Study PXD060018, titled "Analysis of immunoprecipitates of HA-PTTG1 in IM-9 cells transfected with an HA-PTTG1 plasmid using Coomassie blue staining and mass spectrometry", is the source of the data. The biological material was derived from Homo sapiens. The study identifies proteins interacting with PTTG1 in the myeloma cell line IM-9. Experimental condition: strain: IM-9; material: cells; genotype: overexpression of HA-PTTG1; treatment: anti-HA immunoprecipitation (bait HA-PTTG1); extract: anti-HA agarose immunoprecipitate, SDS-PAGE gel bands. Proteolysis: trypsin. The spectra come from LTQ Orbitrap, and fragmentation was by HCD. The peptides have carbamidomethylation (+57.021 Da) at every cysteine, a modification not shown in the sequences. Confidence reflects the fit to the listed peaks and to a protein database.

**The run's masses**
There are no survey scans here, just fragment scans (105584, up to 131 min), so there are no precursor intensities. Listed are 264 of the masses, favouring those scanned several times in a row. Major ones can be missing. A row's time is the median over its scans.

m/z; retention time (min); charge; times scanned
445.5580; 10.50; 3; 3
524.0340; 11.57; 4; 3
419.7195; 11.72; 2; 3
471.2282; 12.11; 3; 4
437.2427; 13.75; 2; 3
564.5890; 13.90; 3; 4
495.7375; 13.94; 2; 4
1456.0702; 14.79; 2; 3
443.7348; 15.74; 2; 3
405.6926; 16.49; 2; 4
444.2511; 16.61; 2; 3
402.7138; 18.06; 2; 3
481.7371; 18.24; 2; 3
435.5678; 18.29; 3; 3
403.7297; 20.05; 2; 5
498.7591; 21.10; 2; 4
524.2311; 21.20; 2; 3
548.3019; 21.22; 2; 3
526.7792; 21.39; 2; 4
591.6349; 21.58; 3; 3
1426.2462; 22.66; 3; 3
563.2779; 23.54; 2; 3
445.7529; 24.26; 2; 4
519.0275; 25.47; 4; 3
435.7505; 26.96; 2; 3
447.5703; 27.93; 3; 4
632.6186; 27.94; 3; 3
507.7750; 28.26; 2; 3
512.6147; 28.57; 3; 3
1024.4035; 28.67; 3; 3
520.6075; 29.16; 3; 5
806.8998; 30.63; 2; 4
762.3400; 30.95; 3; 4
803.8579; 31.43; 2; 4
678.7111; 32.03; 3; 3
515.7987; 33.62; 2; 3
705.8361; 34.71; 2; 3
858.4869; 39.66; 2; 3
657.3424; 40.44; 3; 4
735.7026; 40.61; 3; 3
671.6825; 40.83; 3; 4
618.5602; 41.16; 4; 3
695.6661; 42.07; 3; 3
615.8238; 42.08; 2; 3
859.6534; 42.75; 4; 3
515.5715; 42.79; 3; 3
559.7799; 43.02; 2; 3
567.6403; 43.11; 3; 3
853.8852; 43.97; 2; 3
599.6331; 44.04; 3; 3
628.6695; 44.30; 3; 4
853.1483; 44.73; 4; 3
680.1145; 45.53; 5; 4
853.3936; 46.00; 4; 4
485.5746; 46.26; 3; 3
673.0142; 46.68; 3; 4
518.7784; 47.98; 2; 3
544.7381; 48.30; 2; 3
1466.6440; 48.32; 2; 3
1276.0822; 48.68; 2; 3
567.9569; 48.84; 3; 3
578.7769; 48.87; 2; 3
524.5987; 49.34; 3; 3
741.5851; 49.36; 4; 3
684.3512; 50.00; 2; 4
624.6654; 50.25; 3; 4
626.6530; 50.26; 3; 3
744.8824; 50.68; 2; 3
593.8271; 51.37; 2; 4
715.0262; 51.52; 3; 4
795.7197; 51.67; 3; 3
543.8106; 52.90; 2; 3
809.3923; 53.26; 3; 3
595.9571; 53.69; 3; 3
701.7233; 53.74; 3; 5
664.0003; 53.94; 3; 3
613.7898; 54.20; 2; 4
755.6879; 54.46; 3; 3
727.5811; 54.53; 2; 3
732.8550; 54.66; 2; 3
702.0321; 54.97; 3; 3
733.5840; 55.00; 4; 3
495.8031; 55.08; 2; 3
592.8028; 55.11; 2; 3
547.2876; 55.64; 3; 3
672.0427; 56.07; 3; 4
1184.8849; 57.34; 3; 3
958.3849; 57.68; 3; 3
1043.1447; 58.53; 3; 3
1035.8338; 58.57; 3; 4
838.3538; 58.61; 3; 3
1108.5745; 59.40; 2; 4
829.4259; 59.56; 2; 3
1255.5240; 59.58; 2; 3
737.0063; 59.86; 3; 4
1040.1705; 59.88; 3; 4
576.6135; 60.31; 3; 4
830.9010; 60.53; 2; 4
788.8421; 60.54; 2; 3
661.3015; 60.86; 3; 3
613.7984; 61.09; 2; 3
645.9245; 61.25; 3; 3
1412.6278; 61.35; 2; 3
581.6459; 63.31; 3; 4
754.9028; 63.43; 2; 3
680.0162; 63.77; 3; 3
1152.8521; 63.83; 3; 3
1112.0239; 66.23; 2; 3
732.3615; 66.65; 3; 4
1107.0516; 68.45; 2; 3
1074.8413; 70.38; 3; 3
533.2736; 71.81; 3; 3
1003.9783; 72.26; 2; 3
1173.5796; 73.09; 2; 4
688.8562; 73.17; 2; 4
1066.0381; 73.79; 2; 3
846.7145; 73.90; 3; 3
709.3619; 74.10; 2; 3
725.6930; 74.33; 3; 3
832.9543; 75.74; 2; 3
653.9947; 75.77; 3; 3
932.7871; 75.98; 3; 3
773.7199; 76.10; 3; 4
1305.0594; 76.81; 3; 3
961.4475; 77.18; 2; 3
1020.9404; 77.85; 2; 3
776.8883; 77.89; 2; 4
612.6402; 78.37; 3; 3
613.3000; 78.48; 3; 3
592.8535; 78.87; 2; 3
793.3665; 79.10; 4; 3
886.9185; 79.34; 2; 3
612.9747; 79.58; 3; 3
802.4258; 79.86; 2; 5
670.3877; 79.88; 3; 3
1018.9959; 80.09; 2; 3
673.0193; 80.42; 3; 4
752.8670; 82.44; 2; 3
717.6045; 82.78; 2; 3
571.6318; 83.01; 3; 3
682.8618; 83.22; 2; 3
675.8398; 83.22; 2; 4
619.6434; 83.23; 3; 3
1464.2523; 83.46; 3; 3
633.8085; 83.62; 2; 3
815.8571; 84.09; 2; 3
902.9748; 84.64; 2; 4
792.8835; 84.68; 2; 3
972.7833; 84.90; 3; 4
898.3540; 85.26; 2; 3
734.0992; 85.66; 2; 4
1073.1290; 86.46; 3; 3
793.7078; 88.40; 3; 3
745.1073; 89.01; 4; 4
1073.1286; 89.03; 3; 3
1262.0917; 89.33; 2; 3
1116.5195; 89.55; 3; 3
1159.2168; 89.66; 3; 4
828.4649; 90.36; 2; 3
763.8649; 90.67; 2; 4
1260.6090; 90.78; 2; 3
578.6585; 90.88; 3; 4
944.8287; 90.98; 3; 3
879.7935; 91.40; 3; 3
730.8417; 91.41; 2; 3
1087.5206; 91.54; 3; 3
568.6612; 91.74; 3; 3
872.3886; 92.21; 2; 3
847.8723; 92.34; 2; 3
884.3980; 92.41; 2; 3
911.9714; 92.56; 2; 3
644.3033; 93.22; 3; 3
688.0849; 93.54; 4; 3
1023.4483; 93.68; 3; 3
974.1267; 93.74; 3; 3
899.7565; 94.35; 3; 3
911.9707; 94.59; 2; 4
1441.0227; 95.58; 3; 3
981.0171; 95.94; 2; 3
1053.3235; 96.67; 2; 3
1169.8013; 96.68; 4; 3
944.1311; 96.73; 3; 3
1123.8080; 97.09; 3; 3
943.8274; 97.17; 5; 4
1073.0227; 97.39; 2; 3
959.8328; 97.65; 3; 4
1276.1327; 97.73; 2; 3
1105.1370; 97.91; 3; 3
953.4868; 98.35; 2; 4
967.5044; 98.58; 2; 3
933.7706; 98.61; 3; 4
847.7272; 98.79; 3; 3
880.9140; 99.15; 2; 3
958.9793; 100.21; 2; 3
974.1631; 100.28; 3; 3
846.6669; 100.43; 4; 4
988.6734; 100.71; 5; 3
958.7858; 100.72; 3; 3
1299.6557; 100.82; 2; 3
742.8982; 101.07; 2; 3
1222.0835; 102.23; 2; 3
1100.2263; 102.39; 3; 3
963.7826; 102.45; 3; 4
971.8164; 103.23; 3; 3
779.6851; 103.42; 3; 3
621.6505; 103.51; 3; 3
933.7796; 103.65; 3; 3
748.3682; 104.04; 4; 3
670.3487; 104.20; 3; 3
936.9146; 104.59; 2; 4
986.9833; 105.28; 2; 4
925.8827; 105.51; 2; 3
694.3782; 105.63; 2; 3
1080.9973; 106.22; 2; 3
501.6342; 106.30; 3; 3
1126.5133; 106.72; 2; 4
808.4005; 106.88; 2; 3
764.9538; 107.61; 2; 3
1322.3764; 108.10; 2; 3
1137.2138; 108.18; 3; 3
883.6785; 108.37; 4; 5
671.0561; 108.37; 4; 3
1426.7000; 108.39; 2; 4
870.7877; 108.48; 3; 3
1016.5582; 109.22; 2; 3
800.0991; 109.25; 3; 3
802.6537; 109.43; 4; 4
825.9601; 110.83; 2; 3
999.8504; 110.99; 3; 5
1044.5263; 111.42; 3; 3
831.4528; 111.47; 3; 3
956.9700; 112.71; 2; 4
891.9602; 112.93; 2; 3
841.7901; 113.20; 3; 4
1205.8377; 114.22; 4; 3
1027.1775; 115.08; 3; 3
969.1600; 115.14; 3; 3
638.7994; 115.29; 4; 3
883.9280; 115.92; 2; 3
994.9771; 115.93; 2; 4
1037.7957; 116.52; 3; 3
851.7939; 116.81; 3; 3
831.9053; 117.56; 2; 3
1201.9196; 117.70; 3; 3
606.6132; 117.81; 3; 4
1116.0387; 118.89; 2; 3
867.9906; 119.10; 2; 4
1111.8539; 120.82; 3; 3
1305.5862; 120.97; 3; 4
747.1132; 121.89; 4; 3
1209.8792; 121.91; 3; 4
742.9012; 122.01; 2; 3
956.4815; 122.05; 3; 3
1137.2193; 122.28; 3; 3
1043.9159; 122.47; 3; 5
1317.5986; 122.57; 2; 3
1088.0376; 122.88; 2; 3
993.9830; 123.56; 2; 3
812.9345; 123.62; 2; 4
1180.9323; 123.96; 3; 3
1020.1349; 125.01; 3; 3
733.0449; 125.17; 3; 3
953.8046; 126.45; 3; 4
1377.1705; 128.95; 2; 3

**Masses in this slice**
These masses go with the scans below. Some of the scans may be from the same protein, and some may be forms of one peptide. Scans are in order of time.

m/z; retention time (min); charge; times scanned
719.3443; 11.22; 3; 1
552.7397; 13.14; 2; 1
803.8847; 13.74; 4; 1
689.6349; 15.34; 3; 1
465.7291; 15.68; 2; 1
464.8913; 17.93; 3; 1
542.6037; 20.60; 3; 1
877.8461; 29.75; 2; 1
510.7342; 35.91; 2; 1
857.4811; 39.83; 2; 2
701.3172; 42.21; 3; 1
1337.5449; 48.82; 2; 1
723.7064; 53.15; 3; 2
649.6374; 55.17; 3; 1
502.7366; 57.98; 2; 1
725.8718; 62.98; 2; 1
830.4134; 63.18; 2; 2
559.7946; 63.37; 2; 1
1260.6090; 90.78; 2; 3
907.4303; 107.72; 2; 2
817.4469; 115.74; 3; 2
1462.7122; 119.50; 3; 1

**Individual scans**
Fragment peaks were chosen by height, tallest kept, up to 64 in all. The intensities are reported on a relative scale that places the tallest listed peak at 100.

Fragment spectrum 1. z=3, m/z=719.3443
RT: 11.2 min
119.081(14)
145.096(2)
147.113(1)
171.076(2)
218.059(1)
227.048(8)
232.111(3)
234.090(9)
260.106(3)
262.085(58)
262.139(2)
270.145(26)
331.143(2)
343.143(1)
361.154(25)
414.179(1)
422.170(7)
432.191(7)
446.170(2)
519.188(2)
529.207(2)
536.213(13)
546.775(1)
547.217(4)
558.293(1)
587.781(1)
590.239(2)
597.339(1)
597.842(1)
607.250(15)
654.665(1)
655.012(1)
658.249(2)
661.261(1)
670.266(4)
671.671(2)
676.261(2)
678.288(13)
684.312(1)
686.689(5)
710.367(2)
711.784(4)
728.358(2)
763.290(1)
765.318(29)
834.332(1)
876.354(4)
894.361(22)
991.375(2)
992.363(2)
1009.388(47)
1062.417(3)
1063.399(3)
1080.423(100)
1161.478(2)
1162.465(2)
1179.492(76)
Proposed sequence: no peptide assigned

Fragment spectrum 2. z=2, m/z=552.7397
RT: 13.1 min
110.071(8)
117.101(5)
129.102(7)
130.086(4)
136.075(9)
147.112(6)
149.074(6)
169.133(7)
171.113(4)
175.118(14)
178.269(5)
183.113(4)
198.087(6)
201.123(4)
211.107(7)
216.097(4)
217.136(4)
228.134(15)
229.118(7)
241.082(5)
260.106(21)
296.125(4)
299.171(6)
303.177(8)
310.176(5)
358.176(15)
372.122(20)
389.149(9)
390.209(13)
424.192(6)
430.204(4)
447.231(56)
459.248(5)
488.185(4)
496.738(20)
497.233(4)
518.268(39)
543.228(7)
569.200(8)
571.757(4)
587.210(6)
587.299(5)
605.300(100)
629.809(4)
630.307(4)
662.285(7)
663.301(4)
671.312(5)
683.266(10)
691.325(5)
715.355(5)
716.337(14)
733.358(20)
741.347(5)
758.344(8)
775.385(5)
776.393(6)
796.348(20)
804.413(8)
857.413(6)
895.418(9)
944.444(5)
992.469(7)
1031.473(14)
Proposed sequence: (pyro)-QEMQSAGSQR (prob. 99%)
Protein: Heterogeneous nuclear ribonucleoprotein A3 (HNRNPA3, P51991)
Peak labels:
175.12 → y1 +R
303.18 → y2 +Q
390.21 → y3 +S
447.23 → y4 +G
518.27 → y5 +A
605.30 → y6 +S
733.36 → y7 +Q
241.08 → b2 +(pyro)-QE
372.12 → b3 +M
587.21 → b5 +QS
430.20 → y4-NH3
716.34 → y7-NH3
358.18 → y7-H2O²⁺
424.19 → y8-NH3²⁺
569.20 → b5-H2O
198.09 → QS-H2O internal
216.10 → QS internal
260.11 → MQ internal
389.15 → EMQ internal

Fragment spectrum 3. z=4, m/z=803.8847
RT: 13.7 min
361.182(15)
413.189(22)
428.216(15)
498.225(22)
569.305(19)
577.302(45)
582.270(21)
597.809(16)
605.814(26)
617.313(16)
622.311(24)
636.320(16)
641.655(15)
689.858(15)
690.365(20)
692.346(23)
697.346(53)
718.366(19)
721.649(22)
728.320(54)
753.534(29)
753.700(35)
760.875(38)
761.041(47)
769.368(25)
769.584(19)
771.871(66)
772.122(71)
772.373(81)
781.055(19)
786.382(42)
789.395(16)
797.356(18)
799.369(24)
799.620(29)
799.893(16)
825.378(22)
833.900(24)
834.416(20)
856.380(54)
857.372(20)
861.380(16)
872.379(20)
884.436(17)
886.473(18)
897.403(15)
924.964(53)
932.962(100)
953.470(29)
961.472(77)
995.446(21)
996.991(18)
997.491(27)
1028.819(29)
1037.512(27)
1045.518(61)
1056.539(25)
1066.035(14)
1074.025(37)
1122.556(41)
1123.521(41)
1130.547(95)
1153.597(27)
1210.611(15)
Proposed sequence: GAP(ox)GEKGEGGPP(ox)GVAGP(ox)P(ox)GGSGPAGPP(ox)GP(ox)QGVKGER (prob. 25%); else GAP(ox)GEKGEGGP(ox)P(ox)GVAGPP(ox)GGSGPAGPP(ox)GP(ox)QGVKGER (prob. 10%); else other (prob. 65%)
These differ only in where the modification sits.
Protein: Collagen alpha-1(III) chain (COL3A1, P02461), if the peptide is right
Peak labels (best match):
361.18 → y3 +GER
886.47 → y8
1056.54 → y10 +P(ox)G
1153.60 → y11 +P
577.30 → y11²⁺
1210.61 → y12 +G
605.81 → y12²⁺
689.86 → y14²⁺ +PA
718.37 → y15²⁺ +G
1045.52 → y23²⁺
697.35 → y23³⁺
1074.03 → y24²⁺ +G
1130.55 → y25²⁺ +P(ox)
786.38 → y26³⁺ +P
1028.82 → y34³⁺
771.87 → y34⁴⁺
856.38 → b10
799.62 → precursor-NH3⁴⁺
428.22 → P(ox)GEK internal
690.37 → y14²⁺+i
772.12 → y34⁴⁺+i
772.37 → y34⁴⁺+2i

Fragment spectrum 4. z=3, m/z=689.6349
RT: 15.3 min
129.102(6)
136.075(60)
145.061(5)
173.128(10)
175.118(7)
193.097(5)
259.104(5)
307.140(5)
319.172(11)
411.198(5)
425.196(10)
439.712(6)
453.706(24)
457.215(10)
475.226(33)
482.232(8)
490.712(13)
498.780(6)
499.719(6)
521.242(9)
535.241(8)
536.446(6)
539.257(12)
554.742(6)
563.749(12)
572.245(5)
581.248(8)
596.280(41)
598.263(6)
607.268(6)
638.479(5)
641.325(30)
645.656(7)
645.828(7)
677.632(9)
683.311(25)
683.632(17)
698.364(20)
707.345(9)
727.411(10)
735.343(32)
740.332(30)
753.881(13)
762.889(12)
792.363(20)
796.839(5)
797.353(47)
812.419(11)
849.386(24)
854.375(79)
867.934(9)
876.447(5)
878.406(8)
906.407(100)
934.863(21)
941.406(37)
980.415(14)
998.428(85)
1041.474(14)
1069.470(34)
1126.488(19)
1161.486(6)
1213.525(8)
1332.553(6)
Proposed sequence: RSSGSPYGGGYGSGGGSGGYGSR (prob. 99%)
Protein: Heterogeneous nuclear ribonucleoprotein A3 (HNRNPA3, P51991)
Peak labels:
175.12 → y1 +R
319.17 → y3 +GS
482.23 → y4 +Y
539.26 → y5 +G
596.28 → y6 +G
683.31 → y7 +S
740.33 → y8 +G
797.35 → y9 +G
854.38 → y10 +G
941.41 → y11 +S
998.43 → y12 +G
499.72 → y12²⁺
1161.49 → y13 +Y
581.25 → y13²⁺
1332.55 → y16 +GGG
796.84 → y18²⁺ +PY
475.23 → b5
735.34 → b7 +PY
792.36 → b8 +G
849.39 → b9 +G
425.20 → b9²⁺
906.41 → b10 +G
453.71 → b10²⁺
1069.47 → b11 +Y
535.24 → b11²⁺
1126.49 → b12 +G
563.75 → b12²⁺
1213.53 → b13 +S
607.27 → b13²⁺
521.24 → y5-H2O
980.42 → y12-H2O
490.71 → y12-H2O²⁺
572.25 → y13-H2O²⁺
457.22 → b5-H2O
554.74 → b12-H2O²⁺
598.26 → b13-H2O²⁺
707.35 → a7
878.41 → a10
1041.47 → a11
683.63 → precursor-H2O³⁺
145.06 → SG internal
259.10 → GSGG internal
136.08 → immonium Y

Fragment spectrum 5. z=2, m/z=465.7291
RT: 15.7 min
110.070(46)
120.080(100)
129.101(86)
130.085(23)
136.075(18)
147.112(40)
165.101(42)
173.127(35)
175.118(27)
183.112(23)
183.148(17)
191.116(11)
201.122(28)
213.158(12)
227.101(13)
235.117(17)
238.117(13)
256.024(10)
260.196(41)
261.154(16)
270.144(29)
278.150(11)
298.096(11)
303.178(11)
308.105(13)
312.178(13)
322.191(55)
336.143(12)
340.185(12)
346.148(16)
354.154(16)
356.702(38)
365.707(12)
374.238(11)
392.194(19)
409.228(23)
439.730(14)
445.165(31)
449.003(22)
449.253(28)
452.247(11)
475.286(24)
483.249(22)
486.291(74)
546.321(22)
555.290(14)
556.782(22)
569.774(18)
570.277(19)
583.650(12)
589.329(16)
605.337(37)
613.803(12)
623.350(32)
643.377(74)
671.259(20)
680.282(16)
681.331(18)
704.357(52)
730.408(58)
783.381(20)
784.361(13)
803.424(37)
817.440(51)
Proposed sequence: FCHPELK (prob. 99%)
Protein: Collagen alpha-1(III) chain (COL3A1, P02461)
Peak labels:
147.11 → y1 +K
260.20 → y2 +L
486.29 → y4 +PE
623.35 → y5 +H
312.18 → y5²⁺
783.38 → y6 +C
392.19 → y6²⁺
308.11 → b2 +FC
445.17 → b3 +H
671.26 → b5 +PE
129.10 → y1-H2O
130.09 → y1-NH3
605.34 → y5-H2O
340.19 → PEL internal
110.07 → immonium H
120.08 → immonium F

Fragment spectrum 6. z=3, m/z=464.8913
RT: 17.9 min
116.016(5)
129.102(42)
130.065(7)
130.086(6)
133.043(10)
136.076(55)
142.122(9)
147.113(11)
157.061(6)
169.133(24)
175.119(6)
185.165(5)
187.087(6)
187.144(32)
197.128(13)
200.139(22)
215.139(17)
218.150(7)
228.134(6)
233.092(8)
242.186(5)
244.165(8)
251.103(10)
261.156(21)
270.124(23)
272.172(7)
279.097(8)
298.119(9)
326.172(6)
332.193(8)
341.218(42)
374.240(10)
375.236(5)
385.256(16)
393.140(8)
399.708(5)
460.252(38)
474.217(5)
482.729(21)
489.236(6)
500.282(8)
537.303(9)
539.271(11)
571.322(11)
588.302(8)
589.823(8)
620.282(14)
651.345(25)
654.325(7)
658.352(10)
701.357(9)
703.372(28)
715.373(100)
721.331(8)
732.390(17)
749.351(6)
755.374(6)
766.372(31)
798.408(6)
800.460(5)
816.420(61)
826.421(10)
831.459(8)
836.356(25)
Proposed sequence: EWLKDTCGANAK (prob. 99%)
Protein: Barrier-to-autointegration factor (BANF1, O75531)
Peak labels:
147.11 → y1 +K
218.15 → y2 +A
332.19 → y3 +N
460.25 → y5 +GA
620.28 → y6 +C
721.33 → y7 +T
836.36 → y8 +D
482.73 → y9²⁺ +K
539.27 → y10²⁺ +L
129.10 → y1-H2O
130.09 → y1-NH3
200.14 → y2-H2O
474.22 → y9-NH3²⁺
298.12 → b2-H2O
654.33 → b5-H2O
755.37 → b6-H2O
133.04 → immonium C(cam)

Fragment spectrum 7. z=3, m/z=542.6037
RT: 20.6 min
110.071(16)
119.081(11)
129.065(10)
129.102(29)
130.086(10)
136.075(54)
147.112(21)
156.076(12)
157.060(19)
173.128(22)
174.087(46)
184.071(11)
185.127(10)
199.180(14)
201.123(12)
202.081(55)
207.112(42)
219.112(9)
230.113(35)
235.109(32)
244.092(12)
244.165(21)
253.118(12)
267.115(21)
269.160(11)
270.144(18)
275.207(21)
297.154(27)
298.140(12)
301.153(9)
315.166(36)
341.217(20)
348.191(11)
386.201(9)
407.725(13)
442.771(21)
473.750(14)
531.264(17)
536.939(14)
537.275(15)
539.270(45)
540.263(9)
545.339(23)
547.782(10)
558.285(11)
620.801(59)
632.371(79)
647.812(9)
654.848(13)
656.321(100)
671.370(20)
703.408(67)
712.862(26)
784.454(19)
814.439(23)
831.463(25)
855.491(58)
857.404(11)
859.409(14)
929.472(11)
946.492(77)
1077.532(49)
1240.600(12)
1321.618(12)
Proposed sequence: NSIAYMDQASGNVKK (prob. 99%)
Protein: Collagen alpha-1(III) chain (COL3A1, P02461)
Peak labels:
147.11 → y1 +K
275.21 → y2 +K
545.34 → y5 +GNV
632.37 → y6 +S
703.41 → y7 +A
831.46 → y8 +Q
946.49 → y9 +D
473.75 → y9²⁺
1077.53 → y10 +M
539.27 → y10²⁺
1240.60 → y11 +Y
620.80 → y11²⁺
656.32 → y12²⁺ +A
712.86 → y13²⁺ +I
202.08 → b2 +NS
315.17 → b3 +I
386.20 → b4 +A
129.10 → y1-H2O
130.09 → y1-NH3
814.44 → y8-NH3
407.73 → y8-NH3²⁺
929.47 → y9-NH3
647.81 → y12-NH3²⁺
184.07 → b2-H2O
297.15 → b3-H2O
298.14 → b3-NH3
174.09 → a2
173.13 → SI-CO internal
185.13 → IA internal
201.12 → SI internal
207.11 → AY-CO internal
235.11 → AY internal
244.09 → DQ internal
348.19 → IAY internal
136.08 → immonium Y

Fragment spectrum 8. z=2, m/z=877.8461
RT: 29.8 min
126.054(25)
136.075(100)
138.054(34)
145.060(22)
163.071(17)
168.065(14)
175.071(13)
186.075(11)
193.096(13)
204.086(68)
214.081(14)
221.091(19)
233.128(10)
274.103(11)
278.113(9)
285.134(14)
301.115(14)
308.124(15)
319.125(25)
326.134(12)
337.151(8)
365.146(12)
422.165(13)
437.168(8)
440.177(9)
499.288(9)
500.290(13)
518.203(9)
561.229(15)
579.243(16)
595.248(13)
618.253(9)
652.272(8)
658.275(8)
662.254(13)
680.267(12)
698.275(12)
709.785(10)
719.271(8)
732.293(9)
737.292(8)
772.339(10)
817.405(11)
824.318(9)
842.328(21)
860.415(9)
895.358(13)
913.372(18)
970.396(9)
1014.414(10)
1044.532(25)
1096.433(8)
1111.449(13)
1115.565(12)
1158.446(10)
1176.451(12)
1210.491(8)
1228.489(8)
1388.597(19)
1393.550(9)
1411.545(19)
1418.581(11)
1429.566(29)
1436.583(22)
Proposed sequence: SSGSPYGGGYGSGGGSGGYGS (prob. 99%)
Protein: Heterogeneous nuclear ribonucleoprotein A3 (HNRNPA3, P51991)
Peak labels:
163.07 → y2 +GS
326.13 → y3 +Y
440.18 → y5 +GG
698.28 → y9
842.33 → y11 +GS
1176.45 → y15
1436.58 → y17 +PY
175.07 → b2 +SS
319.13 → b4 +GS
579.24 → b6 +PY
913.37 → b10
970.40 → b11 +G
1228.49 → b15
1429.57 → b18 +SGG
145.06 → y2-H2O
308.12 → y3-H2O
365.15 → y4-H2O
422.17 → y5-H2O
680.27 → y9-H2O
824.32 → y11-H2O
1158.45 → y15-H2O
1418.58 → y17-H2O
214.08 → b3-H2O
301.12 → b4-H2O
561.23 → b6-H2O
618.25 → b7-H2O
732.29 → b9-H2O
895.36 → b10-H2O
1096.43 → b13-H2O
1210.49 → b15-H2O
1411.55 → b18-H2O
193.10 → YG-CO internal
221.09 → YG internal
278.11 → YGG internal
595.25 → PYGGGY internal
136.08 → immonium Y

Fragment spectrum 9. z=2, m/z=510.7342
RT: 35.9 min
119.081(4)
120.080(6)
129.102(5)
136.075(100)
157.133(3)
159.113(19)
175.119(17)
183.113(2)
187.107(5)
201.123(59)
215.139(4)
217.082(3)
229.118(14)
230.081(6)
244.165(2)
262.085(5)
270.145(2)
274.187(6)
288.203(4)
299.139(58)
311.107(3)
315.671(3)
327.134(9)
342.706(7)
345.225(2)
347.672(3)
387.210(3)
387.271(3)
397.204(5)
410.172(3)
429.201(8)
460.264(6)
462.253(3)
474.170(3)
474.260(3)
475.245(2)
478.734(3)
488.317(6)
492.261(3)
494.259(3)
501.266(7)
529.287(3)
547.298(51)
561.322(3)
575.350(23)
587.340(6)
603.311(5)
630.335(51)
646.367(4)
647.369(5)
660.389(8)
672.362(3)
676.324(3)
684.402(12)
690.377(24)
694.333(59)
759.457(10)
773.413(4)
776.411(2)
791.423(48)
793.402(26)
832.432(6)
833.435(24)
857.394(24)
Proposed sequence: YYM(ox)SWVR (prob. 99%)
Peak labels:
175.12 → y1 +R
274.19 → y2 +V
460.26 → y3 +W
547.30 → y4 +S
694.33 → y5 +M(ox)
347.67 → y5²⁺
857.39 → y6 +Y
429.20 → y6²⁺
327.13 → b2 +YY
474.17 → b3 +M(ox)
529.29 → y4-H2O
630.34 → y5-CH4SO
676.32 → y5-H2O
315.67 → y5-CH4SO²⁺
793.40 → y6-CH4SO
397.20 → y6-CH4SO²⁺
410.17 → b3-CH4SO
299.14 → a2
478.73 → precursor-CH4SO²⁺
311.11 → YM(ox) internal
136.08 → immonium Y

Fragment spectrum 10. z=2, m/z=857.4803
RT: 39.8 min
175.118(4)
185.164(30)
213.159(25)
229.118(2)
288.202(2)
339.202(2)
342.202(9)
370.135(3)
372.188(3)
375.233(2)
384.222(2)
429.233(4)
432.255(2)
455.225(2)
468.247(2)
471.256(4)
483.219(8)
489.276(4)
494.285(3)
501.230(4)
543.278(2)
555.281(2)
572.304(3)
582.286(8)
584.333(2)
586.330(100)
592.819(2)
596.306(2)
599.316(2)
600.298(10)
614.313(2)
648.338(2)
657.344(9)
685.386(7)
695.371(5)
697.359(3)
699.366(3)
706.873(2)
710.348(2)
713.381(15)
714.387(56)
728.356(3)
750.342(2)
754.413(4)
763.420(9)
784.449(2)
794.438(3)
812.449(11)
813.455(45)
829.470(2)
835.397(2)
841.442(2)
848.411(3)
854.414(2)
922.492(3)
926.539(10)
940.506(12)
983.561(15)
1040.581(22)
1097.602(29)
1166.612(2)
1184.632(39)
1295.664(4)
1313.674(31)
Proposed sequence: unknown

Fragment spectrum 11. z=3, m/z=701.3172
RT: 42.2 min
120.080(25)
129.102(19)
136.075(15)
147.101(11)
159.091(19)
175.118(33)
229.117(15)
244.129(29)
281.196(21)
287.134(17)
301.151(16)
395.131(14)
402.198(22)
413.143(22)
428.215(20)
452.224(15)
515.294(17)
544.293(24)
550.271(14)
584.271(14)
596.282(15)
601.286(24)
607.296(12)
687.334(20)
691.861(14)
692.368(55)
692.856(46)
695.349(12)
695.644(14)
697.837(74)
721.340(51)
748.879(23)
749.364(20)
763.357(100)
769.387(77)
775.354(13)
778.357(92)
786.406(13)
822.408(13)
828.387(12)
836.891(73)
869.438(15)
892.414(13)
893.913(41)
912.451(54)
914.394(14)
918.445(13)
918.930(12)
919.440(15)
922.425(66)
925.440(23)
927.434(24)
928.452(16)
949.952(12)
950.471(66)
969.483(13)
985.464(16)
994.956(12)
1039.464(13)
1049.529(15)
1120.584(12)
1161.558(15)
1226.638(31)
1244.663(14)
Proposed sequence: GGGSGNFMGR(me2)GGNFGGGGGNFGR (prob. 85%); else other (prob. 15%)
Protein: Heterogeneous nuclear ribonucleoprotein A3 (HNRNPA3, P51991)
Peak labels:
175.12 → y1 +R
550.27 → y5
607.30 → y6 +G
721.34 → y8 +GG
778.36 → y9 +G
925.44 → y10 +F
1039.46 → y11 +N
697.84 → y15²⁺
763.36 → y16²⁺ +M
836.89 → y17²⁺ +F
893.91 → y18²⁺ +N
922.43 → y19²⁺ +G
828.39 → y17-NH3²⁺
413.14 → b6-NH3
695.64 → precursor-NH3³⁺
120.08 → immonium F

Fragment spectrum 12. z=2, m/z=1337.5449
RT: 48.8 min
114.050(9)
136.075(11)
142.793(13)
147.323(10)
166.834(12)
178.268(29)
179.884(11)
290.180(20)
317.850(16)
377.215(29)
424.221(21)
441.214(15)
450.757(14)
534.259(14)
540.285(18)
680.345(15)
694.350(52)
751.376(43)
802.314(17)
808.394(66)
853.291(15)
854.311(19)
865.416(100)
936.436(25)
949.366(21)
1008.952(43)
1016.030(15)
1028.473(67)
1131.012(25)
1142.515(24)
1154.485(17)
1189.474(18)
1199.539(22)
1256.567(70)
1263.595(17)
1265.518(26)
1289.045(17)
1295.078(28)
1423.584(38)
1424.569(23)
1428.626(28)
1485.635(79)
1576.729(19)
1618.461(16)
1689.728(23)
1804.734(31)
Proposed sequence: GSYGGGDGGYNGFGGDGGNYGGGPGYSSR(me2) (prob. 85%); else other (prob. 15%)
Protein: Heterogeneous nuclear ribonucleoprotein A3 (HNRNPA3, P51991)
Peak labels:
290.18 → y2 +SR(me2)
377.22 → y3 +S
540.29 → y4 +Y
694.35 → y6 +PG
751.38 → y7 +G
808.39 → y8 +G
865.42 → y9 +G
1028.47 → y10 +Y
1142.52 → y11 +N
1199.54 → y12 +G
1256.57 → y13 +G
1428.63 → y15 +GD
1485.64 → y16 +G
1689.73 → y18 +GF
1265.52 → y27²⁺
1189.47 → b13
136.08 → immonium Y

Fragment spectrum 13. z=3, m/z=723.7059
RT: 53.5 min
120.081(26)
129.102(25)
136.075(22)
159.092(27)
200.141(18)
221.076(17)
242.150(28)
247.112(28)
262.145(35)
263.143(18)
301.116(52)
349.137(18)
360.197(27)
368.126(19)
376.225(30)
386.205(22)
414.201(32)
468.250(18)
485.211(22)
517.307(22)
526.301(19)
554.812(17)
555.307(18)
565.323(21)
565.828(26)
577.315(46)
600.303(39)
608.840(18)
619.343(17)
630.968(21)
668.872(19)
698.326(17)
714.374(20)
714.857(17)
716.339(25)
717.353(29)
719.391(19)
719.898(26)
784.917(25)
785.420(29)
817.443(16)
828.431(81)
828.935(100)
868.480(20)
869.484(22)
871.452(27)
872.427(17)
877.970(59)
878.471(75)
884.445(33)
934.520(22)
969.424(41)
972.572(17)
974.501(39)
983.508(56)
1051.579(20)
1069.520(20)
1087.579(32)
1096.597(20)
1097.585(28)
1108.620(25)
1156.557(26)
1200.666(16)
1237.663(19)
Proposed sequence: unassigned

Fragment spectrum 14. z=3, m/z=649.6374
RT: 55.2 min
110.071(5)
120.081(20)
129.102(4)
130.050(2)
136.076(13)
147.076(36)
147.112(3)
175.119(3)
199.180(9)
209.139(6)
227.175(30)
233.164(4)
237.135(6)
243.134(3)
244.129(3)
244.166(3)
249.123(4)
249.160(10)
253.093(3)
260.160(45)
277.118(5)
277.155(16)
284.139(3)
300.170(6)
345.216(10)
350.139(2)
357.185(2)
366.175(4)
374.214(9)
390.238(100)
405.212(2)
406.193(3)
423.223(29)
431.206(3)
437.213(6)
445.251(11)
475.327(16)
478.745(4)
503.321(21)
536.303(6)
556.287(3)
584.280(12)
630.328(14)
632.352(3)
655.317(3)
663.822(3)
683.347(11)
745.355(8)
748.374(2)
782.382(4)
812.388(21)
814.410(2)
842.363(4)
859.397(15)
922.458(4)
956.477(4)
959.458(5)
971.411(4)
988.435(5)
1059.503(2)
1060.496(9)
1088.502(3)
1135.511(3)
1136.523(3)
Proposed sequence: HDIAFVEFENDGQAGAAR (prob. 99%)
Protein: U2 small nuclear ribonucleoprotein B'' (SNRPB2, P08579)
Peak labels:
175.12 → y1 +R
374.21 → y4 +GAA
445.25 → y5 +A
630.33 → y7 +GQ
745.36 → y8 +D
859.40 → y9 +N
988.44 → y10 +E
1135.51 → y11 +F
253.09 → b2 +HD
366.18 → b3 +I
437.21 → b4 +A
584.28 → b5 +F
683.35 → b6 +V
812.39 → b7 +E
959.46 → b8 +F
1088.50 → b9 +E
357.19 → y4-NH3
556.29 → y6-NH3
842.36 → y9-NH3
971.41 → y10-NH3
110.07 → immonium H
120.08 → immonium F
1136.52 → y11+i

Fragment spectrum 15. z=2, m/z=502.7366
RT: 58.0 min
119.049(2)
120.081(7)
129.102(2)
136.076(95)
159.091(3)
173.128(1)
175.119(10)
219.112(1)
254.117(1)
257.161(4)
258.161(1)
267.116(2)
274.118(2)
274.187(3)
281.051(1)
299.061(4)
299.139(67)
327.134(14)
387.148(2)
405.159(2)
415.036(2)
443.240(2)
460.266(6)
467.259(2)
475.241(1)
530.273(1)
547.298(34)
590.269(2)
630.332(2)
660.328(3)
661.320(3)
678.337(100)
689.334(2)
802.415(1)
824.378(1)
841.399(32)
Against scan 9, the neutral mass is about 16.00 Da lighter. Recurring here: scan 9's b2, y1, y2, y3 and y4. Shifted by that mass: scan 9's y5 to 678.34, y6 to 841.40.
Proposed sequence: YYMSWVR (prob. 99%)
Peak labels:
175.12 → y1 +R
274.19 → y2 +V
460.27 → y3 +W
547.30 → y4 +S
678.34 → y5 +M
841.40 → y6 +Y
327.13 → b2 +YY
257.16 → y2-NH3
443.24 → y3-NH3
530.27 → y4-NH3
660.33 → y5-H2O
824.38 → y6-NH3
299.14 → a2
274.12 → SW internal
387.15 → MSW-H2O internal
405.16 → MSW internal
136.08 → immonium Y
159.09 → immonium W

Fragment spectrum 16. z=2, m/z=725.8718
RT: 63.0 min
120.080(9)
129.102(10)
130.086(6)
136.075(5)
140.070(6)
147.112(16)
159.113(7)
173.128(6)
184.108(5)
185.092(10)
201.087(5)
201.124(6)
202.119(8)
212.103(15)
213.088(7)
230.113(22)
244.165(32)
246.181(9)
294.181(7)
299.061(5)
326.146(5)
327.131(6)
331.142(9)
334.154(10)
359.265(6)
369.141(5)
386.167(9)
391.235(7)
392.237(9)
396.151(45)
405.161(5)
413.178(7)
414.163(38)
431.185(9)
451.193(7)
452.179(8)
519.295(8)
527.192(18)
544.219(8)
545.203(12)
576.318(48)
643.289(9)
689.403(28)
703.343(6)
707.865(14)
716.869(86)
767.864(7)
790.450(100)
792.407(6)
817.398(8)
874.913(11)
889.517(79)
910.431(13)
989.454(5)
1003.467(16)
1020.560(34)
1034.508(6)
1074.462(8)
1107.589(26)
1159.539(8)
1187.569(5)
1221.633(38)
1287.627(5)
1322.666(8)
Proposed sequence: QTNSMVTLGCLVK (prob. 99%)
Peak labels:
147.11 → y1 +K
246.18 → y2 +V
359.27 → y3 +L
519.30 → y4 +C
576.32 → y5 +G
689.40 → y6 +L
790.45 → y7 +T
889.52 → y8 +V
1020.56 → y9 +M
1107.59 → y10 +S
1221.63 → y11 +N
230.11 → b2 +QT
431.19 → b4 +NS
129.10 → y1-H2O
130.09 → y1-NH3
212.10 → b2-H2O
213.09 → b2-NH3
326.15 → b3-H2O
327.13 → b3-NH3
413.18 → b4-H2O
414.16 → b4-NH3
544.22 → b5-H2O
545.20 → b5-NH3
643.29 → b6-H2O
1074.46 → b10-H2O
202.12 → a2
716.87 → precursor-H2O²⁺
173.13 → VT-CO internal
201.12 → VT internal
331.14 → LGC internal

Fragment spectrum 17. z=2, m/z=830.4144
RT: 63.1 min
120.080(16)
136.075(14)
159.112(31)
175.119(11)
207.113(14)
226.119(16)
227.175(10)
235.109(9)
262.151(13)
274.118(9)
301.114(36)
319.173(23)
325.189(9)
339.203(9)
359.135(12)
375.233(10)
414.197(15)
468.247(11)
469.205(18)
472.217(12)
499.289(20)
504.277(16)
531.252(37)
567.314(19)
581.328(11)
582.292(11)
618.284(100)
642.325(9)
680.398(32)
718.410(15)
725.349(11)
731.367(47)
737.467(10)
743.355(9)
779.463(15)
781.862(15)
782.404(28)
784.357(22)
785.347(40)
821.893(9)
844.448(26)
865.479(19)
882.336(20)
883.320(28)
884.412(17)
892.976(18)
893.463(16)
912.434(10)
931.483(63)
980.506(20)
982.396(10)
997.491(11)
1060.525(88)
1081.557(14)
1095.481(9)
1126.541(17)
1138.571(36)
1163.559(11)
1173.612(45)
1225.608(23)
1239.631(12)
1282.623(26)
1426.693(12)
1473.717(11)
Proposed sequence: SVN(deam)GQIESLISPDGSR (prob. 95%)
Protein: Collagen alpha-1(III) chain (COL3A1, P02461)
Peak labels:
175.12 → y1 +R
262.15 → y2 +S
319.17 → y3 +G
531.25 → y5 +PD
618.28 → y6 +S
731.37 → y7 +I
844.45 → y8 +L
931.48 → y9 +S
1060.53 → y10 +E
1173.61 → y11 +I
1473.72 → y14 +N(deam)GQ
469.21 → b5-H2O
582.29 → b6-H2O
912.43 → b9-NH3
159.11 → a2
821.89 → precursor-NH3²⁺
227.18 → LI internal
301.11 → N(deam)GQ internal
414.20 → N(deam)GQI internal

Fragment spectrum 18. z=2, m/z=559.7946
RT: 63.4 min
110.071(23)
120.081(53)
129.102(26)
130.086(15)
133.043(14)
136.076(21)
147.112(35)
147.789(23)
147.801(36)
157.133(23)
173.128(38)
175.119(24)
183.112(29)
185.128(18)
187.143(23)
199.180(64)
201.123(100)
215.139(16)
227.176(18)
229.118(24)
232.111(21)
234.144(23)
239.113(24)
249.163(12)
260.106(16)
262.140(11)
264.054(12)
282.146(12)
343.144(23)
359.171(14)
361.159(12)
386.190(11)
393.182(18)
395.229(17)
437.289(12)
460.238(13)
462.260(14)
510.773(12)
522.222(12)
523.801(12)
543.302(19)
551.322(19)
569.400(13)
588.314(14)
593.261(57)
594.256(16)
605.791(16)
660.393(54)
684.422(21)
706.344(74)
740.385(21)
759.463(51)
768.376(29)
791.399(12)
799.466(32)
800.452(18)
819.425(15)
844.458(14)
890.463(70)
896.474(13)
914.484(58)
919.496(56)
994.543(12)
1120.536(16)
Proposed sequence: EVALLAEMDK (prob. 90%)
Protein: Spermatogenesis-associated serine-rich protein 2 (SPATS2, Q86XZ4)
Peak labels:
147.11 → y1 +K
262.14 → y2 +D
393.18 → y3 +M
522.22 → y4 +E
593.26 → y5 +A
706.34 → y6 +L
819.43 → y7 +L
890.46 → y8 +A
229.12 → b2 +EV
129.10 → y1-H2O
130.09 → y1-NH3
282.15 → b3-H2O
395.23 → b4-H2O
201.12 → a2

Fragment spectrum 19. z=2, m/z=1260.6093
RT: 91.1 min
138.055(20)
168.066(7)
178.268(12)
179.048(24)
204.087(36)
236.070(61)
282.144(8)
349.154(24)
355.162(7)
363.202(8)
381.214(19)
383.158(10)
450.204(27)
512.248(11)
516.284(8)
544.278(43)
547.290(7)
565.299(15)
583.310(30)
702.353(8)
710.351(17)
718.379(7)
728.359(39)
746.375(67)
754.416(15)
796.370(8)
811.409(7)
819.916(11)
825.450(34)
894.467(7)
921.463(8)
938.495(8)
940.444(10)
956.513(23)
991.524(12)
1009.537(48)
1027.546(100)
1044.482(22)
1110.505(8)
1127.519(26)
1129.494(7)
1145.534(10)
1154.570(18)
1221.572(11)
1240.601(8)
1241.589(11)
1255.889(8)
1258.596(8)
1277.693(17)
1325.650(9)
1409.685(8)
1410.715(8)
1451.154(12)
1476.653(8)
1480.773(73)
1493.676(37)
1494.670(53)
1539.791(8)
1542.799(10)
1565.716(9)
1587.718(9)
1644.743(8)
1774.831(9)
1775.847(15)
Proposed sequence: TTPPSVYPLAPGSAAQTNSMVTLGC (prob. 90%)
Peak labels:
179.05 → y1 +C
236.07 → y2 +G
349.15 → y3 +L
450.20 → y4 +T
1110.51 → y10
1493.68 → y15
1774.83 → y18 +PLA
583.31 → b6
746.38 → b7 +Y
956.51 → b9 +PL
1027.55 → b10 +A
1410.72 → b15
1476.65 → y15-NH3
282.14 → b3-H2O
565.30 → b6-H2O
728.36 → b7-H2O
938.50 → b9-H2O
1009.54 → b10-H2O
718.38 → a7
381.21 → PPSV internal
512.25 → PGSAAQ internal
544.28 → PPSVY internal
1494.67 → y15+i
1775.85 → y18+i

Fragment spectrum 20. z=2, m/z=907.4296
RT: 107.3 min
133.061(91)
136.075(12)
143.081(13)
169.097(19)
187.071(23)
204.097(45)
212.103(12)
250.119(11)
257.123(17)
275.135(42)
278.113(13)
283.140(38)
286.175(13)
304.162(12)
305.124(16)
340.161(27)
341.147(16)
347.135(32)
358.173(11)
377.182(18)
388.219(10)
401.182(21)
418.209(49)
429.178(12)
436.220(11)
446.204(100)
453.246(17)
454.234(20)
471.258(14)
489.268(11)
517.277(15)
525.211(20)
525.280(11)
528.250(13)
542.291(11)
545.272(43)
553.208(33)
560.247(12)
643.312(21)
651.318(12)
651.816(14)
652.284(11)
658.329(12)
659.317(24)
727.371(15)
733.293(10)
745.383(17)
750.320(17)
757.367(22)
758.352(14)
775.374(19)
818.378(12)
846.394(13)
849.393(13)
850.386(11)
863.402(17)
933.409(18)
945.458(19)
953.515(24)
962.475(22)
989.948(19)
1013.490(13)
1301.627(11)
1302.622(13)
Proposed sequence: GVVFNEMKGAFTDNER (prob. 90%)
Protein: Presequence protease, mitochondrial (PITRM1, Q5JRX3)
Peak labels:
304.16 → y2 +ER
418.21 → y3 +N
517.28 → b5
962.48 → b9
401.18 → y3-NH3
446.20 → y8-H2O²⁺
945.46 → b9-NH3

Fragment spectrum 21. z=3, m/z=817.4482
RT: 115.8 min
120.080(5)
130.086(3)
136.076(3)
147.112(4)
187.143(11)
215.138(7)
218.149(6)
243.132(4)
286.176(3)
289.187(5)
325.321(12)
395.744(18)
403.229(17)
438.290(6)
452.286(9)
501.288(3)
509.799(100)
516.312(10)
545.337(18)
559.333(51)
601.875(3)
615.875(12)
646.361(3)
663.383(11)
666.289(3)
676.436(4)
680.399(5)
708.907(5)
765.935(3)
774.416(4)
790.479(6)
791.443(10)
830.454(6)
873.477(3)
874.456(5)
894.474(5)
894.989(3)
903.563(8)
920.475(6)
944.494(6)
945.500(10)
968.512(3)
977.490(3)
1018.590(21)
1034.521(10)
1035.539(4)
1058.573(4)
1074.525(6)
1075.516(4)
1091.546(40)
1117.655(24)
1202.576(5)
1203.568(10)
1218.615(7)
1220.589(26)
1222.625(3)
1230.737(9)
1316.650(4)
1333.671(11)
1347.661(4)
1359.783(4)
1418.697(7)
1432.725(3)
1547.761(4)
Proposed sequence: SLYALFSQ(-nh3)FGHVVDIVALKTMK (prob. 25%); else other (prob. 75%)
Protein: U2 small nuclear ribonucleoprotein B'' (SNRPB2, P08579), if the peptide is right
Peak labels:
147.11 → y1 +K
790.48 → y7
395.74 → y7²⁺
903.56 → y8 +I
452.29 → y8²⁺
1018.59 → y9 +D
509.80 → y9²⁺
1117.66 → y10 +V
559.33 → y10²⁺
1432.73 → b13
1547.76 → b14 +D
130.09 → y1-NH3
501.29 → y9-NH3²⁺
120.08 → immonium F
136.08 → immonium Y

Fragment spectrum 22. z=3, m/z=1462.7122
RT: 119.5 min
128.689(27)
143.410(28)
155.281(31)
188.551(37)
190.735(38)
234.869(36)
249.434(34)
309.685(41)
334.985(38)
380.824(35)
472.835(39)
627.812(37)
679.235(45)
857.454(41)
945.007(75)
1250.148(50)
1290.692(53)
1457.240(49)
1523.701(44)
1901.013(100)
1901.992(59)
Proposed sequence: unassigned

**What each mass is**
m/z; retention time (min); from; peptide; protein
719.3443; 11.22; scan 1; unlabelled; -
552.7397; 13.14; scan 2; (pyro)-QEMQSAGSQR; HNRNPA3
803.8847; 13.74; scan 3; GAP(ox)GEKGEGGPP(ox)GVAGP(ox)P(ox)GGSGPAGPP(ox)GP(ox)QGVKGER (only a guess); COL3A1, if the peptide is right
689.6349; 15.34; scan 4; RSSGSPYGGGYGSGGGSGGYGSR; HNRNPA3
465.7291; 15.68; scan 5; FCHPELK; COL3A1
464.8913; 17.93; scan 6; EWLKDTCGANAK; BANF1
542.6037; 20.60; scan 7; NSIAYMDQASGNVKK; COL3A1
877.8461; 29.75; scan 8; SSGSPYGGGYGSGGGSGGYGS; HNRNPA3
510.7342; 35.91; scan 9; YYM(ox)SWVR; -
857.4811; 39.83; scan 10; unlabelled; -
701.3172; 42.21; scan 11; GGGSGNFMGR(me2)GGNFGGGGGNFGR; HNRNPA3
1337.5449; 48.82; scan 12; GSYGGGDGGYNGFGGDGGNYGGGPGYSSR(me2); HNRNPA3
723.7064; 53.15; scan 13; unlabelled; -
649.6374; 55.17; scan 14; HDIAFVEFENDGQAGAAR; SNRPB2
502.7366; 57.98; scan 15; YYMSWVR; -
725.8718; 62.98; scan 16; QTNSMVTLGCLVK; -
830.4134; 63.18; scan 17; SVN(deam)GQIESLISPDGSR; COL3A1
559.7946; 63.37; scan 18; EVALLAEMDK; SPATS2
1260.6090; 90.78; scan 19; TTPPSVYPLAPGSAAQTNSMVTLGC; -
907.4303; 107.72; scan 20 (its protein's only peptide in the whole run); GVVFNEMKGAFTDNER; PITRM1 (rests on one peptide)
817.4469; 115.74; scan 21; SLYALFSQ(-nh3)FGHVVDIVALKTMK (only a guess); SNRPB2, if the peptide is right
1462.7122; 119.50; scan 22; unlabelled; -

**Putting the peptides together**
- Scans 2, 4, 8, 11 and 12: 5 peptides of Heterogeneous nuclear ribonucleoprotein A3 (HNRNPA3, P51991). These scans cover residues 205-214, 217-239, 258-286 and 354-376 of its 378 residues.
- Scans 5, 7 and 17: 3 peptides of Collagen alpha-1(III) chain (COL3A1, P02461). These scans cover residues 1240-1255, 1267-1273 and 1374-1388 of its 1466 residues. Scan 3 may belong here too.